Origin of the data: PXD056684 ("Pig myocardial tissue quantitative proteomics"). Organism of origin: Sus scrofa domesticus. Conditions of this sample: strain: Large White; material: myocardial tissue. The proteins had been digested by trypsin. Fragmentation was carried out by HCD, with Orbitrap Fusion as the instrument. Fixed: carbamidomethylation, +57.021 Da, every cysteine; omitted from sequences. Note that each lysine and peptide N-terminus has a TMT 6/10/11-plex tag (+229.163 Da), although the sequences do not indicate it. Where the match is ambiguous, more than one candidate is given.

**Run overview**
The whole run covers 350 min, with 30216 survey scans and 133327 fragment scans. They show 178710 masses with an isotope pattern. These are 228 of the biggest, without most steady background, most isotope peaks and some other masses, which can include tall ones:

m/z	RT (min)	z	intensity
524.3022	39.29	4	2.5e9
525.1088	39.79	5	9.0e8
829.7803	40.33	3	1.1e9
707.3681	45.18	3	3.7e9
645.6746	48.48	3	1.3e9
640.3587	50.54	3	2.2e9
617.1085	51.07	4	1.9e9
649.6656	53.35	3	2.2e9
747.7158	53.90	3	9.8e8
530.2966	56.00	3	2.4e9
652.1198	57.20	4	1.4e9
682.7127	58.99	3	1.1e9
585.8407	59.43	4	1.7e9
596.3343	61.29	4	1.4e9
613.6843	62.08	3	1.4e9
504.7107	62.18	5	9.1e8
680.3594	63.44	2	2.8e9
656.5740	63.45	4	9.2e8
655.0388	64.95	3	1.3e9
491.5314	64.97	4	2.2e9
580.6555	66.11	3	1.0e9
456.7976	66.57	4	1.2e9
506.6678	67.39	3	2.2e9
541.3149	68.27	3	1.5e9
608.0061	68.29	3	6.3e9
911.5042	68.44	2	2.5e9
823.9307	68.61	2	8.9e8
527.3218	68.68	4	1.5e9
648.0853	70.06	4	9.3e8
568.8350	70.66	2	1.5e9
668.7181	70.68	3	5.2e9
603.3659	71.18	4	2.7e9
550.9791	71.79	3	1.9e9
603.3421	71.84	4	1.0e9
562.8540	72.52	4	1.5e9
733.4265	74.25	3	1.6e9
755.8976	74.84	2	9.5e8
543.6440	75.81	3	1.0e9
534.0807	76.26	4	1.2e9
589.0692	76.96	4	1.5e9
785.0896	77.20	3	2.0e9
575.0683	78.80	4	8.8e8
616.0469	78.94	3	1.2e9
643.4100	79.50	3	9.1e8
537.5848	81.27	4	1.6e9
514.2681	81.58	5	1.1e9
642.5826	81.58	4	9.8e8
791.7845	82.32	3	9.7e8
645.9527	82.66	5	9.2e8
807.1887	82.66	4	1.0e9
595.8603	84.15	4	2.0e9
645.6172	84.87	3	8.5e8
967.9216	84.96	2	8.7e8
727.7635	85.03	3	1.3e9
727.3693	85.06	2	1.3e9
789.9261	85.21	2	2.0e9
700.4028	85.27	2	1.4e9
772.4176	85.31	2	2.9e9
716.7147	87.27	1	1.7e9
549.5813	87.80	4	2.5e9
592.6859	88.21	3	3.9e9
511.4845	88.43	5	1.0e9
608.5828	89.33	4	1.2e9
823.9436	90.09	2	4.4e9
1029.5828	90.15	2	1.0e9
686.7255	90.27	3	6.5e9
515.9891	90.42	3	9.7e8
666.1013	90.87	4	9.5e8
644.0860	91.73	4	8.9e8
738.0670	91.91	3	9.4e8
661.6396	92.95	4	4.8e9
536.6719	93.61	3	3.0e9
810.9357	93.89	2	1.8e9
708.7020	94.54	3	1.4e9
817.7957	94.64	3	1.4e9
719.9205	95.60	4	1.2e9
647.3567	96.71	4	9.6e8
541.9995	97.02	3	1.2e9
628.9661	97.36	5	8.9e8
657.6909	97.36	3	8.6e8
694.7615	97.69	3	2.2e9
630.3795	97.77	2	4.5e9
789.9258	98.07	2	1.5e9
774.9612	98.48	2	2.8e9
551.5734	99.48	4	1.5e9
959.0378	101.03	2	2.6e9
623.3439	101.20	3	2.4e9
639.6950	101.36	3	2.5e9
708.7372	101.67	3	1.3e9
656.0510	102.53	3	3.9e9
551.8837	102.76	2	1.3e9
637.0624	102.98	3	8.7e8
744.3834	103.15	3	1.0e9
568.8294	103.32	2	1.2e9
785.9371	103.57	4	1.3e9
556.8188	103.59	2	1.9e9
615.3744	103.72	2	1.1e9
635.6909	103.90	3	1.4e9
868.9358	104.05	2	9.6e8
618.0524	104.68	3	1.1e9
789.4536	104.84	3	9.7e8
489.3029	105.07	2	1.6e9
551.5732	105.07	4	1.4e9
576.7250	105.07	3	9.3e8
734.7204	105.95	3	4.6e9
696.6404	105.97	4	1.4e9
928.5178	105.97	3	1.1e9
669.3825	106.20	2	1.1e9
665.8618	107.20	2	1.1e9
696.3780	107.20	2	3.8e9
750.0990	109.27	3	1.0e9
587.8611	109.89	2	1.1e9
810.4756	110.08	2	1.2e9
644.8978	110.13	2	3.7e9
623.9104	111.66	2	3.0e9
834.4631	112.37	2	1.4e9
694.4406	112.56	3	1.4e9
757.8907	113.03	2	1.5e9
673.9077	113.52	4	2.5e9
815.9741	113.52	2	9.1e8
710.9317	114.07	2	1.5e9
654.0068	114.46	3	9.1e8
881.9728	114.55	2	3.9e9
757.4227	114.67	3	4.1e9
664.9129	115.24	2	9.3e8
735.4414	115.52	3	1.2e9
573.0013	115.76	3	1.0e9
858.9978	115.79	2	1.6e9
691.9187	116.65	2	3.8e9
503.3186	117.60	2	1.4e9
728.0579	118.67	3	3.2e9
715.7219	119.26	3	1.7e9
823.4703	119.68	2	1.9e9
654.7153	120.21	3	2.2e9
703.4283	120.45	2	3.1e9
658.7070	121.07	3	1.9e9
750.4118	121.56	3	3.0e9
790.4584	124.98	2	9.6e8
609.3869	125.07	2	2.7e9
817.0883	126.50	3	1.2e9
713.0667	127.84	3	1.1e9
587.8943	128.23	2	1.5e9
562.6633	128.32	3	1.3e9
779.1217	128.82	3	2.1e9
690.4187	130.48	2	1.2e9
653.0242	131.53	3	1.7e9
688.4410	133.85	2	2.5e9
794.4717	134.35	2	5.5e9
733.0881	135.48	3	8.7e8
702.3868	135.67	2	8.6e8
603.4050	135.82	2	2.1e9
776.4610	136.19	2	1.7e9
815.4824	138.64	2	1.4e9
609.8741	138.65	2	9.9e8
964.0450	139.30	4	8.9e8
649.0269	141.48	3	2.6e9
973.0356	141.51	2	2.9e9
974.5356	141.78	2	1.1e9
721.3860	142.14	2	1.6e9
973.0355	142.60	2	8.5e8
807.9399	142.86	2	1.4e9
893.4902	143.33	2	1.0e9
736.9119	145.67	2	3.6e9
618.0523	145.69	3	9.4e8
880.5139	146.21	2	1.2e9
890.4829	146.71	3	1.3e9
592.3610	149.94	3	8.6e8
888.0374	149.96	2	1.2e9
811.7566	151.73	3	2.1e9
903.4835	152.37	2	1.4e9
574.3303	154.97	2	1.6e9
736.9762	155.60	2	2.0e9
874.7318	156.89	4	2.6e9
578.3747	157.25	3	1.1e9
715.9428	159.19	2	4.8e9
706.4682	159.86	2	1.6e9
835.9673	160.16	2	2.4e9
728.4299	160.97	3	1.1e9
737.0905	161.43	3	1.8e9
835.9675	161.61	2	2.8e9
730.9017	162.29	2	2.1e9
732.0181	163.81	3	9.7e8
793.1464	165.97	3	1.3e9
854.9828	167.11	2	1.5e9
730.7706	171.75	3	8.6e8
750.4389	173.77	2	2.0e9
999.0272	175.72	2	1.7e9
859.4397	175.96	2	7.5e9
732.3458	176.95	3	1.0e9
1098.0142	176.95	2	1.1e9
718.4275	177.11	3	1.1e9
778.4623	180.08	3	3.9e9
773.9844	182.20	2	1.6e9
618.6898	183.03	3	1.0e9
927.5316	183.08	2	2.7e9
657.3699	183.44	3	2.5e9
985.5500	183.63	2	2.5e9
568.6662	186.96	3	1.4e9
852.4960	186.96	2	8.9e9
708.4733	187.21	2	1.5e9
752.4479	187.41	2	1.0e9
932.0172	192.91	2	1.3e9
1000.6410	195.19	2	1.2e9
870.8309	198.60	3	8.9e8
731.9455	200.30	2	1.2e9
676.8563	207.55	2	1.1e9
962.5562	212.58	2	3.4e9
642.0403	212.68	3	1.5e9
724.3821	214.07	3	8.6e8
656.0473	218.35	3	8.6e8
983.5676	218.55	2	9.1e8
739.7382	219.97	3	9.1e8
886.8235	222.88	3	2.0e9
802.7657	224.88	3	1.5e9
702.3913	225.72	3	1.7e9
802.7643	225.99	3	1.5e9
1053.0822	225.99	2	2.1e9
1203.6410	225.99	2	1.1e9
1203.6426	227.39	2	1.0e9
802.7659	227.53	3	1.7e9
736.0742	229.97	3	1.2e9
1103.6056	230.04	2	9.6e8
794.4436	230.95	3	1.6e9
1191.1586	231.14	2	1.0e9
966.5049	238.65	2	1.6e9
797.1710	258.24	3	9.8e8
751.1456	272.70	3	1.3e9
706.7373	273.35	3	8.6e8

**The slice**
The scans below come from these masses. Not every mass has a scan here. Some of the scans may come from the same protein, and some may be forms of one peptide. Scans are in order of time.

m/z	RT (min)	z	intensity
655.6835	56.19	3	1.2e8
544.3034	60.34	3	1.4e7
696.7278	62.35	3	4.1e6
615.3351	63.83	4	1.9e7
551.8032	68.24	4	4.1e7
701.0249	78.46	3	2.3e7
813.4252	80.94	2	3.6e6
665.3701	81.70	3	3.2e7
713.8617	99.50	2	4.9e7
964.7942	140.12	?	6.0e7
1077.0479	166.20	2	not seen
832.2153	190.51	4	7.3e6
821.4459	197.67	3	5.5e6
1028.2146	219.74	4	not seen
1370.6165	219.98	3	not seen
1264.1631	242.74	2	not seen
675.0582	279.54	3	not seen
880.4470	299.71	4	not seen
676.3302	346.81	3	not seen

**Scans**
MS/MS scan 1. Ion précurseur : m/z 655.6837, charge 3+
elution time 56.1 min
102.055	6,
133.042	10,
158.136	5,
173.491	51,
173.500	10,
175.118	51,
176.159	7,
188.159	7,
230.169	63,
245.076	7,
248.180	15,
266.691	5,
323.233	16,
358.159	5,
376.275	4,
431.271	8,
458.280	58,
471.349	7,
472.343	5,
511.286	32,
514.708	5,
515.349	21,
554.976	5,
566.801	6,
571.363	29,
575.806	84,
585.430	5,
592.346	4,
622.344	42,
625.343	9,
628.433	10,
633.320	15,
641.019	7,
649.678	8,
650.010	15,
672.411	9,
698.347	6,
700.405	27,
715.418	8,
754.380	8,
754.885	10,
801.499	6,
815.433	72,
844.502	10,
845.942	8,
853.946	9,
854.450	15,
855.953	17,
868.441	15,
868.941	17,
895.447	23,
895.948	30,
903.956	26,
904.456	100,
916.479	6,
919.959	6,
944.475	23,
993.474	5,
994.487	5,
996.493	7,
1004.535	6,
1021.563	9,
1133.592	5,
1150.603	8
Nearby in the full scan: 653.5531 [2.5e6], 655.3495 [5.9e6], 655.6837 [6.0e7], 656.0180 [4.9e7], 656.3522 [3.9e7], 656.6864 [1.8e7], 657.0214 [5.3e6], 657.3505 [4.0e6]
Interpretation: unknown

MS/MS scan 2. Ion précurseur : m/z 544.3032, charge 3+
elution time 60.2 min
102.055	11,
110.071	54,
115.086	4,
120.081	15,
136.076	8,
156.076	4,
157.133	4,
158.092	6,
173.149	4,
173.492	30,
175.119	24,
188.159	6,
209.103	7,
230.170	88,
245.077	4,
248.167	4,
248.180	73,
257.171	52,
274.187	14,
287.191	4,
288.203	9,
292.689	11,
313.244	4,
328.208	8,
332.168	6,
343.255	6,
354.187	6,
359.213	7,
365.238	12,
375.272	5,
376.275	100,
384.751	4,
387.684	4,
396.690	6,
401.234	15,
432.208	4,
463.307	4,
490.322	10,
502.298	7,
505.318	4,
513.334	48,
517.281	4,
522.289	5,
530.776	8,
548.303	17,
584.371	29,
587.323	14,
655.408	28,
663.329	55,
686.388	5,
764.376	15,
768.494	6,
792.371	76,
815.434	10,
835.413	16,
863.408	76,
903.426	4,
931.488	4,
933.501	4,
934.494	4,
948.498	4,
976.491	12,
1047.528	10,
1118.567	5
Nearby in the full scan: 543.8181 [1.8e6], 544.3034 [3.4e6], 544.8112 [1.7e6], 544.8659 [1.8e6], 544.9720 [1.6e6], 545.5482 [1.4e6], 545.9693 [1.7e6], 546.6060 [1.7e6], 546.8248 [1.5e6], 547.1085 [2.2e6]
Interpretation: GNFDEALAAHK (confident)
Protein: Protein disulfide-isomerase (A0A8D0VI39)
What each peak is: y1 at 376.28; y2 at 513.33; y2(2+) at 257.17; y3 at 584.37; y3(2+) at 292.69; y4 at 655.41; y4(2+) at 328.21; y5 at 768.49; y5(2+) at 384.75; b1 at 287.19; b2 at 401.23; b3 at 548.30; b4 at 663.33; b5 at 792.37; b6 at 863.41; b7 at 976.49; b8 at 1047.53; b9 at 1118.57; a5 at 764.38; a6 at 835.41; a7 at 948.50; internal AH at 209.10; internal DE at 245.08; immonium E at 102.06; immonium H at 110.07; immonium F at 120.08; tag ion at 230.17

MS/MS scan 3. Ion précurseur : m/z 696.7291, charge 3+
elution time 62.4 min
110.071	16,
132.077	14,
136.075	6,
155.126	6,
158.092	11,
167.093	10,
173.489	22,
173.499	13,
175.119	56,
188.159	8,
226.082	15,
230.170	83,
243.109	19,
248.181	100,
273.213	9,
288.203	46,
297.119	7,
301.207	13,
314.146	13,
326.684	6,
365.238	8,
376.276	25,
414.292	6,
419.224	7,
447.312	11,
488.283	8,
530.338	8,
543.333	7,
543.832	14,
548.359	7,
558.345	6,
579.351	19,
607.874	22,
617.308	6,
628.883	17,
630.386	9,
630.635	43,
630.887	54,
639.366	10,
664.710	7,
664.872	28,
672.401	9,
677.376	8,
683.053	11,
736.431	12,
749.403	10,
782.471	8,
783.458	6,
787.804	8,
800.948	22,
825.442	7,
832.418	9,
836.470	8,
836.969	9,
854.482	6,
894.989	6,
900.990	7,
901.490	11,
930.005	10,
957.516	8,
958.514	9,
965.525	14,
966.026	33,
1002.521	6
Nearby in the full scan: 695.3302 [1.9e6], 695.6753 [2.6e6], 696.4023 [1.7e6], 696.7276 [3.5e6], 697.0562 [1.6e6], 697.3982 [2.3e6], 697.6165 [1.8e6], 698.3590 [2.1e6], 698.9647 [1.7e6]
Interpretation: AIEKGEAVSQEAELR (confident)
Protein: Filamin A interacting protein 1 (FILIP1, A0A287A8F1)
What each peak is: y1 at 175.12; y2 at 288.20; y4 at 488.28; y7 at 832.42; y9 at 1002.52; b1 at 301.21; b2 at 414.29; b3 at 543.33; b6(2+) at 543.83; b7(2+) at 579.35; b8(2+) at 628.88; b9(2+) at 672.40; b10(2+) at 736.43; b11(2+) at 800.95; b12(2+) at 836.47; b13(2+) at 900.99; y1-17 at 158.09; a1 at 273.21; tag ion at 230.17; b12(2+) isotope at 836.97; b13(2+) isotope at 901.49

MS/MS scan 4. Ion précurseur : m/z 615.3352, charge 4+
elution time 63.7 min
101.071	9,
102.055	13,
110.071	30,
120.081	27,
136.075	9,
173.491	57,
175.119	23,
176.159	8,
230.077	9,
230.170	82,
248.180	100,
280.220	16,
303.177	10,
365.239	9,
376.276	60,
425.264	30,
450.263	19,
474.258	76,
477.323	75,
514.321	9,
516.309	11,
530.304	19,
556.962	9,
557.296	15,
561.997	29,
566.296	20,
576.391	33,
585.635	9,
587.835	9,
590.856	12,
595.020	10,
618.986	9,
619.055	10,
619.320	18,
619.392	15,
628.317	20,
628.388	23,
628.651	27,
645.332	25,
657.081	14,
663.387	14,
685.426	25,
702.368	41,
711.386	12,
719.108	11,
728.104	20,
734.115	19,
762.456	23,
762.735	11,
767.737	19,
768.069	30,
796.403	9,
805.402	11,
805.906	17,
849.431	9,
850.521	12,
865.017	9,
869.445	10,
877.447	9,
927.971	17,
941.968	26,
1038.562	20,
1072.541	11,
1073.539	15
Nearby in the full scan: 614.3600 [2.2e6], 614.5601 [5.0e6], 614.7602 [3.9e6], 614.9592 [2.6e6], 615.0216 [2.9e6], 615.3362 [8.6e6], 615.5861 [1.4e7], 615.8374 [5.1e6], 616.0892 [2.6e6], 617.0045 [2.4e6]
Interpretation: KFDEGRNDFEGEVTK (confident)
Protein: Protein disulfide-isomerase (A0A8D0VI39)
What each peak is: y1 at 376.28; y2 at 477.32; y3 at 576.39; y5 at 762.46; y7 at 1038.56; y12(2+) at 805.40; b3(2+) at 425.26; b8(3+) at 474.26; b10(3+) at 566.30; b11(2+) at 877.45; b12(2+) at 941.97; b12(3+) at 628.32; y12-18(2+) at 796.40; b6-17(2+) at 587.84; b8-17(2+) at 702.37; immonium E at 102.06; immonium F at 120.08; tag ion at 230.17; b12(3+) isotope at 628.65; y12(2+) isotope at 805.91

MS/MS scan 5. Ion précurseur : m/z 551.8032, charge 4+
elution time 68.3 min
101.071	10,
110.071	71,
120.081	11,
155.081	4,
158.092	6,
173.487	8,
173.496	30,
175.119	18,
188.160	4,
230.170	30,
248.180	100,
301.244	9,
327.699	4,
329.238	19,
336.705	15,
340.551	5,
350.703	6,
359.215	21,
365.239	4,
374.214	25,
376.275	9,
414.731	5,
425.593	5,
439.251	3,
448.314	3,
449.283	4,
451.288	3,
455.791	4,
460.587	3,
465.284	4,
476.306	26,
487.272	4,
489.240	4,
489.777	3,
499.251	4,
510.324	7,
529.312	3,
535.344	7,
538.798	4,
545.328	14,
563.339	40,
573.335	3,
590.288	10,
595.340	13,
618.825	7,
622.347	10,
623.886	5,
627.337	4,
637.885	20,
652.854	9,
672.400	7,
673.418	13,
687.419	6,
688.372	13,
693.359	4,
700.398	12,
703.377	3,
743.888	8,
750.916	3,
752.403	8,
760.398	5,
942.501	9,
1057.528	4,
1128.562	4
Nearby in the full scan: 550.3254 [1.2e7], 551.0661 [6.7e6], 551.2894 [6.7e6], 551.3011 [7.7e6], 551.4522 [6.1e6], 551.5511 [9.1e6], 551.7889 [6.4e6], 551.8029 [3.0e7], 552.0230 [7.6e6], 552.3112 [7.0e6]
Interpretation: no peptide assigned

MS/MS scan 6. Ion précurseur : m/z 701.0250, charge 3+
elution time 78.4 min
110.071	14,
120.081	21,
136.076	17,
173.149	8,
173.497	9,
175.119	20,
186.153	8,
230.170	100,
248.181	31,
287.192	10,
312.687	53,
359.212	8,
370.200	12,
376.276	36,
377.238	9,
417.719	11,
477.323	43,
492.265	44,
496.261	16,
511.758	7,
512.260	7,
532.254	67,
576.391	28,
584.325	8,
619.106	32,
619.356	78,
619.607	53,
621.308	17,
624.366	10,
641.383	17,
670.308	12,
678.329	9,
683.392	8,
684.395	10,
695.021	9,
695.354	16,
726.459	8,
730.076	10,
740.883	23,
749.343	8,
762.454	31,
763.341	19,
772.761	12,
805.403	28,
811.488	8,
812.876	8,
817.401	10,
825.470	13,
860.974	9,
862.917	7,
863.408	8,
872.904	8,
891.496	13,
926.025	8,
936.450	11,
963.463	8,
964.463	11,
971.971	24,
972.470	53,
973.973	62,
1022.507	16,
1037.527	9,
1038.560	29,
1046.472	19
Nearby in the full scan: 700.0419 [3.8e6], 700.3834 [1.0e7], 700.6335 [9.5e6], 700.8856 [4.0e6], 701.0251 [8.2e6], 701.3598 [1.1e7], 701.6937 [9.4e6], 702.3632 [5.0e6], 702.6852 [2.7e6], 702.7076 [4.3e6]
Compared with scan 4, this peptide measures about 357.26 Da lighter. Shared peaks include that scan's y1, y2, y3, y5, y7 and y12(2+). Shifted by that mass, divided by the ion's charge: that scan's b12(2+) to 763.34 (b11(2+) here).
Interpretation: FDEGRNDFEGEVTK (confident)
Protein: Protein disulfide-isomerase (A0A8D0VI39)
What each peak is: y1 at 376.28; y2 at 477.32; y3 at 576.39; y5 at 762.45; y6 at 891.50; y7 at 1038.56; y11(2+) at 740.88; y12(2+) at 805.40; y13(2+) at 862.92; b1 at 377.24; b2 at 492.27; b3 at 621.31; b4 at 678.33; b5(2+) at 417.72; b7(2+) at 532.25; b9(2+) at 670.31; b11(2+) at 763.34; b12(2+) at 812.88; b5-17 at 817.40; b7-17 at 1046.47; prec-18(3+) at 695.02; prec-17(3+) at 695.35; immonium F at 120.08; tag ion at 230.17

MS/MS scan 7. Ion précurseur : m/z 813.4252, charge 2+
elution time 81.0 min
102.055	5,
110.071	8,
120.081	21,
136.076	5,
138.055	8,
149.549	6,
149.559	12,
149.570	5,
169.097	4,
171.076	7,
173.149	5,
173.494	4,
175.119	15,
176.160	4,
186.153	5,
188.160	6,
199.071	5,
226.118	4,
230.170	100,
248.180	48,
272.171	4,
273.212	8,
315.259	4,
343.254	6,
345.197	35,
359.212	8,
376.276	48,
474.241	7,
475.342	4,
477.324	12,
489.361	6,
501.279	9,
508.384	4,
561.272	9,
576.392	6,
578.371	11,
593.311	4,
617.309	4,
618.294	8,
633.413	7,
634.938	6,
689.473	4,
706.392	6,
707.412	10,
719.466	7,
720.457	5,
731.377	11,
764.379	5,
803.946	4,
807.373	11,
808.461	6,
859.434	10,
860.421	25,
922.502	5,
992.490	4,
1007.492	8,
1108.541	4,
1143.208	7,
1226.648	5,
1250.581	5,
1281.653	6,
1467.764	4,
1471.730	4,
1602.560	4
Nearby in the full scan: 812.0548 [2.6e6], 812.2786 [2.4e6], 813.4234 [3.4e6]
Interpretation: EDDVM[Oxidation]ASGTVK (confident)
Protein: Filamin A interacting protein 1 (FILIP1, A0A287A8F1)
What each peak is: y1 at 376.28; y2 at 475.34; y3 at 576.39; y4 at 633.41; b1 at 359.21; b2 at 474.24; b10 at 1250.58; a3 at 561.27; immonium E at 102.06; tag ion at 230.17

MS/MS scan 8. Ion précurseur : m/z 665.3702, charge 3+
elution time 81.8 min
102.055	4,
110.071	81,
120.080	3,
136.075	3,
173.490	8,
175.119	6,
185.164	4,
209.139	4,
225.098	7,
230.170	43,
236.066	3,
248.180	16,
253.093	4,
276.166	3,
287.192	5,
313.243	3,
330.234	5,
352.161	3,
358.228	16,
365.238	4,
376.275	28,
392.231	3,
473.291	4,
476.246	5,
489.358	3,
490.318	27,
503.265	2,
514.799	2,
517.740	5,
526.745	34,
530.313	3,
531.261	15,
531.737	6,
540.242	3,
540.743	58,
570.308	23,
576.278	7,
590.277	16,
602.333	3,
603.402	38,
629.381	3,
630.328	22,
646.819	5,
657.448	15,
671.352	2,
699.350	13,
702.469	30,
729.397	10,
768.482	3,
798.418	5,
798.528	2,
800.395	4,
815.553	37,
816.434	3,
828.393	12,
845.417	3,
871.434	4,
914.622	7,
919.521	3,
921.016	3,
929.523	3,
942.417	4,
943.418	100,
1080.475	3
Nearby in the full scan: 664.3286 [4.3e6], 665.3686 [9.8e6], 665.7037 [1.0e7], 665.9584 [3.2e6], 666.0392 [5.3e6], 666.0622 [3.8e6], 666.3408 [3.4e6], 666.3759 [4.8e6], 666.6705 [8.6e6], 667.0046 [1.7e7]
Interpretation: GAPDEEDHVLVLNK (confident)
Protein: Protein disulfide-isomerase (A0A8D0VI39)
What each peak is: y1 at 376.28; y2 at 490.32; y3 at 603.40; y4 at 702.47; y5 at 815.55; y6 at 914.62; b1 at 287.19; b2 at 358.23; b4 at 570.31; b5 at 699.35; b6 at 828.39; b7 at 943.42; b8 at 1080.48; b8(2+) at 540.74; b9(2+) at 590.28; b10(2+) at 646.82; y2-17 at 473.29; y5-17 at 798.53; b8-18(2+) at 531.74; a2 at 330.23; a5 at 671.35; a6 at 800.40; internal DH-28 at 225.10; internal DH at 253.09; internal DHV at 352.16; immonium E at 102.06; immonium H at 110.07; tag ion at 230.17

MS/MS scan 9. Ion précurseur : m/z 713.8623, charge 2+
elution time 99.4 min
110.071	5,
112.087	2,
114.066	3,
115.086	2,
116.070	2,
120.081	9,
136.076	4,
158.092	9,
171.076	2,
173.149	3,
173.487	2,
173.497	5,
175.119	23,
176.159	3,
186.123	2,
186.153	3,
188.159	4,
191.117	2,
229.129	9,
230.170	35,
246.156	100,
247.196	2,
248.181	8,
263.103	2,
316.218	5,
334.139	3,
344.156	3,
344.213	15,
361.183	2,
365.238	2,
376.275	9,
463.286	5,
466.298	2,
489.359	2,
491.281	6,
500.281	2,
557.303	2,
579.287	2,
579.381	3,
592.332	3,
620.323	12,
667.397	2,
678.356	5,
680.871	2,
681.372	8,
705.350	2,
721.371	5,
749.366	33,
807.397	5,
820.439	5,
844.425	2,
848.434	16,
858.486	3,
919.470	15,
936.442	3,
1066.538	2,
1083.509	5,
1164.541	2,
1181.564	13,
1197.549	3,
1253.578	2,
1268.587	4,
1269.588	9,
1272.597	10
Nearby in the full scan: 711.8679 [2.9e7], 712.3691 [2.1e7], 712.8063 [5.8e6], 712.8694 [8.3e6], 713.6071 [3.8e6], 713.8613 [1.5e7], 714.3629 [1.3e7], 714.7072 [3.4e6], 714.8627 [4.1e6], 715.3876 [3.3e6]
Interpretation: NFEEVAFDAR (confident)
Protein: Protein disulfide-isomerase (A0A8D0VI39)
What each peak is: y1 at 175.12; y2 at 246.16; y3 at 361.18; y5 at 579.29; y6 at 678.36; y7 at 807.40; y8 at 936.44; y9 at 1083.51; b1 at 344.21; b2 at 491.28; b3 at 620.32; b4 at 749.37; b5 at 848.43; b6 at 919.47; b7 at 1066.54; b8 at 1181.56; y1-17 at 158.09; y2-17 at 229.13; y3-17 at 344.16; b8-17 at 1164.54; a1 at 316.22; a2 at 463.29; a3 at 592.33; a4 at 721.37; a5 at 820.44; prec-17(2+) at 705.35; internal FD at 263.10; internal AFD at 334.14; immonium R-17 at 112.09; immonium F at 120.08; tag ion at 230.17

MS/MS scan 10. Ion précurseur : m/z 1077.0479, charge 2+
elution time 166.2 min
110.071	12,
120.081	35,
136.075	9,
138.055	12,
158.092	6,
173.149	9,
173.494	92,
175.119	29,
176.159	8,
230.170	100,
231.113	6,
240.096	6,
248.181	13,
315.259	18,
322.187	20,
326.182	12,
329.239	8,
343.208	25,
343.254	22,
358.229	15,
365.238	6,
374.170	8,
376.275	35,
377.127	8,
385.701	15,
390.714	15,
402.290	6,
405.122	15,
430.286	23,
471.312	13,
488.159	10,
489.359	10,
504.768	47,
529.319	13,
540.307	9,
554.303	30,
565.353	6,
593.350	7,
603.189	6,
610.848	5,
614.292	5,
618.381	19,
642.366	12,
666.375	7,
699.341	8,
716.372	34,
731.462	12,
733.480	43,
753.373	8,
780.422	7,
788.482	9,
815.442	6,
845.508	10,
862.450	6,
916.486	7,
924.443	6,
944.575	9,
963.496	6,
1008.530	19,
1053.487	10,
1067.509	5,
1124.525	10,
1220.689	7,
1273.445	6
Interpretation: LSYCGGGEALTVPFEPAR (confident)
Protein: Uncharacterized protein (C4H8orf82, A0A8D1RWT0)
What each peak is: y1 at 175.12; y3 at 343.21; y6 at 716.37; y7 at 815.44; y8 at 916.49; b1 at 343.25; b2 at 430.29; b3 at 593.35; b4 at 753.37; b7 at 924.44; b8 at 1053.49; b9 at 1124.53; y1-17 at 158.09; y3-17 at 326.18; y6-17 at 699.34; a1 at 315.26; a2 at 402.29; a3 at 565.35; internal PFE at 374.17; immonium F at 120.08; immonium Y at 136.08; tag ion at 230.17

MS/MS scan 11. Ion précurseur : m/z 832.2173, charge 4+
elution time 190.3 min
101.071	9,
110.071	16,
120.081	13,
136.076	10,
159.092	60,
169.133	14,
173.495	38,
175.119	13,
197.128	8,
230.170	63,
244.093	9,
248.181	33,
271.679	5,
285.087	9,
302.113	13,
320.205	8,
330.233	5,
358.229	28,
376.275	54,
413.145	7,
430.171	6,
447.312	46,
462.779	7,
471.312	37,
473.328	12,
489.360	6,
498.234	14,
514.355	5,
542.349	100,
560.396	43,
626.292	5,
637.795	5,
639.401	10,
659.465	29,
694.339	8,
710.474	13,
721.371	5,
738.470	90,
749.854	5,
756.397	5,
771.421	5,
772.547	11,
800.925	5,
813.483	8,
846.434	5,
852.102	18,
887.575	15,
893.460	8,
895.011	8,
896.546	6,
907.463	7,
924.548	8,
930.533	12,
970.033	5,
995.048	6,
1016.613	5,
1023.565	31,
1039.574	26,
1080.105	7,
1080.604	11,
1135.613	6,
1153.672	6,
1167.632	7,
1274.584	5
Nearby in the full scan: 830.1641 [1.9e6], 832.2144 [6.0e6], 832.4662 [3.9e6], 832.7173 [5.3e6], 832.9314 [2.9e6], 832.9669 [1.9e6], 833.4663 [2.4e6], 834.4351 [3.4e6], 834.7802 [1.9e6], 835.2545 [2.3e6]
Interpretation: QLAPVWDQLGEAYKDHEDIVIAK (confident)
Protein: Protein disulfide-isomerase (A0A8D0VI39)
What each peak is: y1 at 376.28; y2 at 447.31; y3 at 560.40; y4 at 659.47; y4(2+) at 330.23; y5 at 772.55; y6 at 887.58; y7 at 1016.61; y8 at 1153.67; y10(2+) at 813.48; y11(2+) at 895.01; y12(2+) at 930.53; y13(2+) at 995.05; y14(2+) at 1023.57; y15(2+) at 1080.11; b1 at 358.23; b2 at 471.31; b3 at 542.35; b4 at 639.40; b5 at 738.47; b6 at 924.55; b7 at 1039.57; b8 at 1167.63; b18(3+) at 852.10; y16-17(2+) at 1135.61; a3 at 514.36; a5 at 710.47; internal PV-28 at 169.13; internal PV at 197.13; internal DQ at 244.09; internal WD at 302.11; internal WDQ at 430.17; internal PVWD at 498.23; internal PVWDQ at 626.29; immonium Q at 101.07; immonium H at 110.07; immonium Y at 136.08; immonium W at 159.09; tag ion at 230.17; y15(2+) isotope at 1080.60

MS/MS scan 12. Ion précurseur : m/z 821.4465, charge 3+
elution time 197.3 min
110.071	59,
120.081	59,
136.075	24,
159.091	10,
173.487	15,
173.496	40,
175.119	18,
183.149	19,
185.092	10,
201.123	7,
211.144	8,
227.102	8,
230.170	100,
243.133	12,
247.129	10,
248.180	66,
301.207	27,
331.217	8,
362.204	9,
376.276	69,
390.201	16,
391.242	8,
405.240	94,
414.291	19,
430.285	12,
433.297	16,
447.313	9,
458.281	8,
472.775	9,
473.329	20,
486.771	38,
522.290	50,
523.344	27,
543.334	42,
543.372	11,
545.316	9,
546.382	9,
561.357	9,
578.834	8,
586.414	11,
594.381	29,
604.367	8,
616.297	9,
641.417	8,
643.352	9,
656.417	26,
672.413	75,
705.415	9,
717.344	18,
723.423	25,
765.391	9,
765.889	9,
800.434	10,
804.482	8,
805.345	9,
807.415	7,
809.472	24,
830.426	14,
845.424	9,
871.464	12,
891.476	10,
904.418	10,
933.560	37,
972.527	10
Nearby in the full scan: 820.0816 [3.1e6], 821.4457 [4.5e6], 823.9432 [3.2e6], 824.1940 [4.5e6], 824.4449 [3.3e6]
Interpretation: TVLEHYALEEDPLEAFK (confident)
Protein: Mitochondrial import inner membrane translocase subunit TIM50 (TIMM50, A0A480LC98)
What each peak is: y1 at 376.28; y2 at 523.34; y3 at 594.38; y4 at 723.42; y6 at 933.56; b1 at 331.22; b2 at 430.29; b3 at 543.37; b4 at 672.41; b5 at 809.47; b5(2+) at 405.24; b6 at 972.53; b6(2+) at 486.77; b7(2+) at 522.29; b8(2+) at 578.83; b9(2+) at 643.35; b11(2+) at 765.39; y4-18 at 705.42; y6-18(2+) at 458.28; internal PL-28 at 183.15; internal PL at 211.14; internal LE at 243.13; immonium H at 110.07; immonium F at 120.08; immonium Y at 136.08; tag ion at 230.17; b11(2+) isotope at 765.89

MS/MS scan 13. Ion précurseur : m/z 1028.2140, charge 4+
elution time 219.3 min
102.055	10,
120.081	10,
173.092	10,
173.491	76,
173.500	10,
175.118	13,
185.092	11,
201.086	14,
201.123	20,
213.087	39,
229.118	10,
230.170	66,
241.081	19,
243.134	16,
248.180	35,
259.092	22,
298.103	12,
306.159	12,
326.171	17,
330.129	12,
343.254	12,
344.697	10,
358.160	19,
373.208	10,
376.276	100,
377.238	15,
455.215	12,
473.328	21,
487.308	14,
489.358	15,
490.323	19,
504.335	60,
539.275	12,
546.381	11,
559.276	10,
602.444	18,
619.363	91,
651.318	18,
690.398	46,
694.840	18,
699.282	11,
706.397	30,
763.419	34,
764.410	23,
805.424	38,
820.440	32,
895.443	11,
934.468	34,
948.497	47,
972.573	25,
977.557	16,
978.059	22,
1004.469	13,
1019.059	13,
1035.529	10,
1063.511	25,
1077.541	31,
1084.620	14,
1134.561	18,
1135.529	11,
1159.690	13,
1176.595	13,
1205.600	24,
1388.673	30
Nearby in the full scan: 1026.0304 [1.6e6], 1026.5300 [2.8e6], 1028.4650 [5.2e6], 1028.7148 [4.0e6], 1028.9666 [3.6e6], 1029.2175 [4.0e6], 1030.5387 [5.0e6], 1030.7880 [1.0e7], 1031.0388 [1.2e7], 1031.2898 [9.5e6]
Interpretation: FLESGGQEGAGGDDDLEDLEEAEEPDLEEDADQK (confident)
Protein: Protein disulfide-isomerase (A0A8D0VI39)
What each peak is: y1 at 376.28; y2 at 504.34; y4 at 690.40; y5 at 805.42; y6 at 934.47; y7 at 1063.51; y8 at 1176.60; y10 at 1388.67; y10(2+) at 694.84; b1 at 377.24; b2 at 490.32; b3 at 619.36; b4 at 706.40; b5 at 763.42; b6 at 820.44; b7 at 948.50; b8 at 1077.54; b9 at 1134.56; b10 at 1205.60; y2-17 at 487.31; internal EA-28 at 173.09; internal PD-28 at 185.09; internal EA at 201.09; internal DL-28 at 201.12; internal PD at 213.09; internal DL at 229.12; internal EE-18 at 241.08; internal LE at 243.13; internal EE at 259.09; internal PDL at 326.17; internal EEA at 330.13; internal DLE at 358.16; internal EPDL at 455.22; internal PDLEED at 699.28; immonium E at 102.06; immonium F at 120.08; tag ion at 230.17

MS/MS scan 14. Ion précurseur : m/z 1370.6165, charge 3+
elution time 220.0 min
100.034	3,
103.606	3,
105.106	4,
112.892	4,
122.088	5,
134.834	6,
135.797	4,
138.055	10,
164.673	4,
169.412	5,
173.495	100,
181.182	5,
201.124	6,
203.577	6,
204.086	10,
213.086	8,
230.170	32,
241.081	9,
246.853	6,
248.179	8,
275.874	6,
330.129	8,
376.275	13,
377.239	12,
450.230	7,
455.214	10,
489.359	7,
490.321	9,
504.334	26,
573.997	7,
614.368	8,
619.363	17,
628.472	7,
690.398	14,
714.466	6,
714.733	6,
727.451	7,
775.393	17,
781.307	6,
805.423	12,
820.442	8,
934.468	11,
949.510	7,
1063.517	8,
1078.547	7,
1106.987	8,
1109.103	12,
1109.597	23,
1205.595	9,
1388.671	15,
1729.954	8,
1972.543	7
The same neutral mass as scan 13, at another charge. Recurring here: that scan's b10, y1, y2, y4, y5, y6, y7 and y10.
Interpretation: FLESGGQEGAGGDDDLEDLEEAEEPDLEEDADQK (fairly confident)
Protein: Protein disulfide-isomerase (A0A8D0VI39)
What each peak is: y1 at 376.28; y2 at 504.33; y4 at 690.40; y5 at 805.42; y6 at 934.47; y7 at 1063.52; y10 at 1388.67; b1 at 377.24; b2 at 490.32; b3 at 619.36; b6 at 820.44; b10 at 1205.60; internal EEA at 330.13; internal EPDL at 455.21; tag ion at 230.17

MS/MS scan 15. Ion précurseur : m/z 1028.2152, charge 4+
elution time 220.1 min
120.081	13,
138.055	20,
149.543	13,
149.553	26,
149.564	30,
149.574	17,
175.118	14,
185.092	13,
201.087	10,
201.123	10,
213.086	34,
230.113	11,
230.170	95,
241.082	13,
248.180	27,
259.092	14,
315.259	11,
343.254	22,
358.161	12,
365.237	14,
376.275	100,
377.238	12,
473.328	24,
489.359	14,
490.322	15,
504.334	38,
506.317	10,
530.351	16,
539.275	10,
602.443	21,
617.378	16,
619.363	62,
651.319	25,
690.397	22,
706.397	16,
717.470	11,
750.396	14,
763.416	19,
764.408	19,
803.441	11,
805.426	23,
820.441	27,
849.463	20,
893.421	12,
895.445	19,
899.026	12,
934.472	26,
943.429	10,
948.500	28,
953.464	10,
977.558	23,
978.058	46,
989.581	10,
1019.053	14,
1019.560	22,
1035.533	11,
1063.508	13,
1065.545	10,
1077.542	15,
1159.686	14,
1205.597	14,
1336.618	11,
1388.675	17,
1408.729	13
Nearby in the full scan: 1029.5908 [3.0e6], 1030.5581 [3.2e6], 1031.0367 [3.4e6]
The same neutral mass as scan 14, at another charge and at about the same time. Recurring here: scan 14's b10, y1, y2, y4, y5, y6, y7 and y10.
Interpretation: FLESGGQEGAGGDDDLEDLEEAEEPDLEEDADQK (fairly confident)
Protein: Protein disulfide-isomerase (A0A8D0VI39)
What each peak is: y1 at 376.28; y2 at 504.33; y4 at 690.40; y5 at 805.43; y6 at 934.47; y7 at 1063.51; y10 at 1388.68; b1 at 377.24; b2 at 490.32; b3 at 619.36; b4 at 706.40; b5 at 763.42; b6 at 820.44; b7 at 948.50; b8 at 1077.54; b10 at 1205.60; internal DLE at 358.16; immonium F at 120.08; tag ion at 230.17

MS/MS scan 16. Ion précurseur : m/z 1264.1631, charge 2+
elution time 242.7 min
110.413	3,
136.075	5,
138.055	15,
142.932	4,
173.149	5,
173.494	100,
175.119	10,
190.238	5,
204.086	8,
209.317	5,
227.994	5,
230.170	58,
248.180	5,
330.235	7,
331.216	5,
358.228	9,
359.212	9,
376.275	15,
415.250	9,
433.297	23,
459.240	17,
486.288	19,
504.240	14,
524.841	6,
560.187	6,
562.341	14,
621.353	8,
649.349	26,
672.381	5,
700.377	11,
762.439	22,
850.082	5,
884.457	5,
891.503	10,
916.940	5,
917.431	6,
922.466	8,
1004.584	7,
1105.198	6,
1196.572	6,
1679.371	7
Interpretation: none found
Some peaks fit a peptide that may have been co-isolated: GAGAYICGEETALIESIEGK (2+), giving b2 at 358.23; y1 at 376.28; b3 at 415.25; y2 at 433.30; b4 at 486.29; y3 at 562.34; b5 at 649.35; b6 at 762.44; y6 at 891.50; b7 at 922.47; y7 at 1004.58

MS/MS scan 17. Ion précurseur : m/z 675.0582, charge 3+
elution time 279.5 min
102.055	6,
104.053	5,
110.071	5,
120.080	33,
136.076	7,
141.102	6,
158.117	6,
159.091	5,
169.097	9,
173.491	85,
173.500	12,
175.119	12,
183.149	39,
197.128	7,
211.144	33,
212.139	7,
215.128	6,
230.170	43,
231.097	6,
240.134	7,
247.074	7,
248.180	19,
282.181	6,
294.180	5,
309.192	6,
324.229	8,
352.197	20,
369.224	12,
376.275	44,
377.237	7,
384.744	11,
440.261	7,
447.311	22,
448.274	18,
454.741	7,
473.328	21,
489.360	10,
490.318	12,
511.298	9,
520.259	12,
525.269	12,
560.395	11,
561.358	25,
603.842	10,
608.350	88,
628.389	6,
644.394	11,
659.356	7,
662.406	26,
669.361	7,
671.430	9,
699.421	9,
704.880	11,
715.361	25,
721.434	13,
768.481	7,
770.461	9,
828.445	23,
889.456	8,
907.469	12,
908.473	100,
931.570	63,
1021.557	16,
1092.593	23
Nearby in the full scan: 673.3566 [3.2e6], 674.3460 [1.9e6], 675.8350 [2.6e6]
Interpretation: FALTMDLAPLLPAAPPR (confident)
Protein: Uncharacterized protein (C4H8orf82, A0A8D1RWT0)
What each peak is: y1 at 175.12; y3 at 369.22; y4 at 440.26; y5 at 511.30; y6 at 608.35; y7 at 721.43; y9 at 931.57; b1 at 377.24; b2 at 448.27; b3 at 561.36; b4 at 662.41; b6 at 908.47; b7 at 1021.56; b8 at 1092.59; y3-17 at 352.20; b4-18 at 644.39; internal AP-28 at 141.10; internal AP at 169.10; internal PL-28 at 183.15; internal PL at 211.14; internal PAA at 240.13; internal MD at 247.07; internal LAP at 282.18; internal PLL at 324.23; immonium M at 104.05; immonium F at 120.08; tag ion at 230.17

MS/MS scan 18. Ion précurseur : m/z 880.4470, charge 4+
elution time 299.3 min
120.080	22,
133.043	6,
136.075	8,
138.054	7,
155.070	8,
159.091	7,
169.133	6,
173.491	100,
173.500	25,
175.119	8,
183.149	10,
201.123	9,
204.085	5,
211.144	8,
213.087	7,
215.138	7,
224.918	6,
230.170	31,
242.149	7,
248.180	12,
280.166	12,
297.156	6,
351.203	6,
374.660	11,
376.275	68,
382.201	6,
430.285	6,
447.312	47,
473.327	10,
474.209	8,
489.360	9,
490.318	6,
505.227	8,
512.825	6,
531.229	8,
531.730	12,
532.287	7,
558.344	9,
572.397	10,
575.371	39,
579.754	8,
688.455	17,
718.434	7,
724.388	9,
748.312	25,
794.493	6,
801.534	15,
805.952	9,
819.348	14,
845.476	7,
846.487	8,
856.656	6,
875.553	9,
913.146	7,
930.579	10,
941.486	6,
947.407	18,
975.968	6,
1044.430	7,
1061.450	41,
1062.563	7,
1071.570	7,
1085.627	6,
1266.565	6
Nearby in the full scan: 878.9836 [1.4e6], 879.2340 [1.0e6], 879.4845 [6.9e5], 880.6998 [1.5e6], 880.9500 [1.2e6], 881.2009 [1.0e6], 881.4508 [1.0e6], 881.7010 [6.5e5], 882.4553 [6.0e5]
Interpretation: CDQDAQNPLSAGLQGACLMETVELLQAK (fairly confident)
Protein: Dynactin subunit 2 (DCTN2, A0A5G2QD80)
What each peak is: y1 at 376.28; y2 at 447.31; y3 at 575.37; y4 at 688.46; y5 at 801.53; y6 at 930.58; b2 at 505.23; b4 at 748.31; b5 at 819.35; b6 at 947.41; b7 at 1061.45; y2-17 at 430.29; y3-17 at 558.34; b7-17 at 1044.43; internal AGL at 242.15; immonium C(cam) at 133.04; tag ion at 230.17

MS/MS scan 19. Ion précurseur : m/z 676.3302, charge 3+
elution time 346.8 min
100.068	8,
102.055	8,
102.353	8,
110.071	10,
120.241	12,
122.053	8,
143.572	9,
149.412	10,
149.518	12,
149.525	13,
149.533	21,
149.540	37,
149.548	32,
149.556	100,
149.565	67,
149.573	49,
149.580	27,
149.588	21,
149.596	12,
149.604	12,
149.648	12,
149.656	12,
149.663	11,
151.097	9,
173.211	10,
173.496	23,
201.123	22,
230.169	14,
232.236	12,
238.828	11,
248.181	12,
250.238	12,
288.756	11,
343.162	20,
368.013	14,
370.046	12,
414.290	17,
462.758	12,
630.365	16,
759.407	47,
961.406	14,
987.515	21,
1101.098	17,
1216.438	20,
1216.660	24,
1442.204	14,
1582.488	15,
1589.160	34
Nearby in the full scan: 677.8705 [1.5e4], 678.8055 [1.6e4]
Interpretation: GECGNSTLM[Oxidation]AEVENLR selected as M+2 (tentative)
Protein: Filamin A interacting protein 1 (FILIP1, A0A287A8F1), if the peptide is right
What each peak is: y5 at 630.37; y6 at 759.41; immonium E at 102.06; tag ion at 230.17

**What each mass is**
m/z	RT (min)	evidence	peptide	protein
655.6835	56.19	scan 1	not assigned	-
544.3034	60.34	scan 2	GNFDEALAAHK	Protein disulfide-isomerase (A0A8D0VI39)
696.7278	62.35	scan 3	AIEKGEAVSQEAELR	FILIP1
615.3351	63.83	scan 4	KFDEGRNDFEGEVTK	Protein disulfide-isomerase (A0A8D0VI39)
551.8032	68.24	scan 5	not assigned	-
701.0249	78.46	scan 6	FDEGRNDFEGEVTK	Protein disulfide-isomerase (A0A8D0VI39)
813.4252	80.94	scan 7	EDDVM[Oxidation]ASGTVK	FILIP1
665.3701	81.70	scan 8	GAPDEEDHVLVLNK	Protein disulfide-isomerase (A0A8D0VI39)
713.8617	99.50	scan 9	NFEEVAFDAR	Protein disulfide-isomerase (A0A8D0VI39)
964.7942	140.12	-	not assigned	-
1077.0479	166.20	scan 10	LSYCGGGEALTVPFEPAR	C4H8orf82
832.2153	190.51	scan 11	QLAPVWDQLGEAYKDHEDIVIAK	Protein disulfide-isomerase (A0A8D0VI39)
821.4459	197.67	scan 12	TVLEHYALEEDPLEAFK	TIMM50
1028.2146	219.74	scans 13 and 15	FLESGGQEGAGGDDDLEDLEEAEEPDLEEDADQK	Protein disulfide-isomerase (A0A8D0VI39)
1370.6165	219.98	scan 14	FLESGGQEGAGGDDDLEDLEEAEEPDLEEDADQK	Protein disulfide-isomerase (A0A8D0VI39)
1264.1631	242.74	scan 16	not assigned	-
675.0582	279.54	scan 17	FALTMDLAPLLPAAPPR	C4H8orf82
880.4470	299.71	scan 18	CDQDAQNPLSAGLQGACLMETVELLQAK	DCTN2
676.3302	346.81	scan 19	GECGNSTLM[Oxidation]AEVENLR selected as M+2 (only a guess)	FILIP1, if the peptide is right

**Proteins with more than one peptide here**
- Scans 2, 4, 6, 8, 9, 11, 13, 14 and 15: 7 peptides of Protein disulfide-isomerase (A0A8D0VI39). These scans cover residues 18-42, 205-219, 373-382, 399-421 and 466-499 of its 505 residues.
- Scans 3 and 7: 2 peptides of Filamin A interacting protein 1 (FILIP1, A0A287A8F1). These scans cover residues 46-56 and 693-707 of its 1216 residues. Scan 19 may belong here too.
- Scans 10 and 17: 2 peptides of Uncharacterized protein (C4H8orf82, A0A8D1RWT0). These scans cover residues 144-161 and 217-233 of its 233 residues.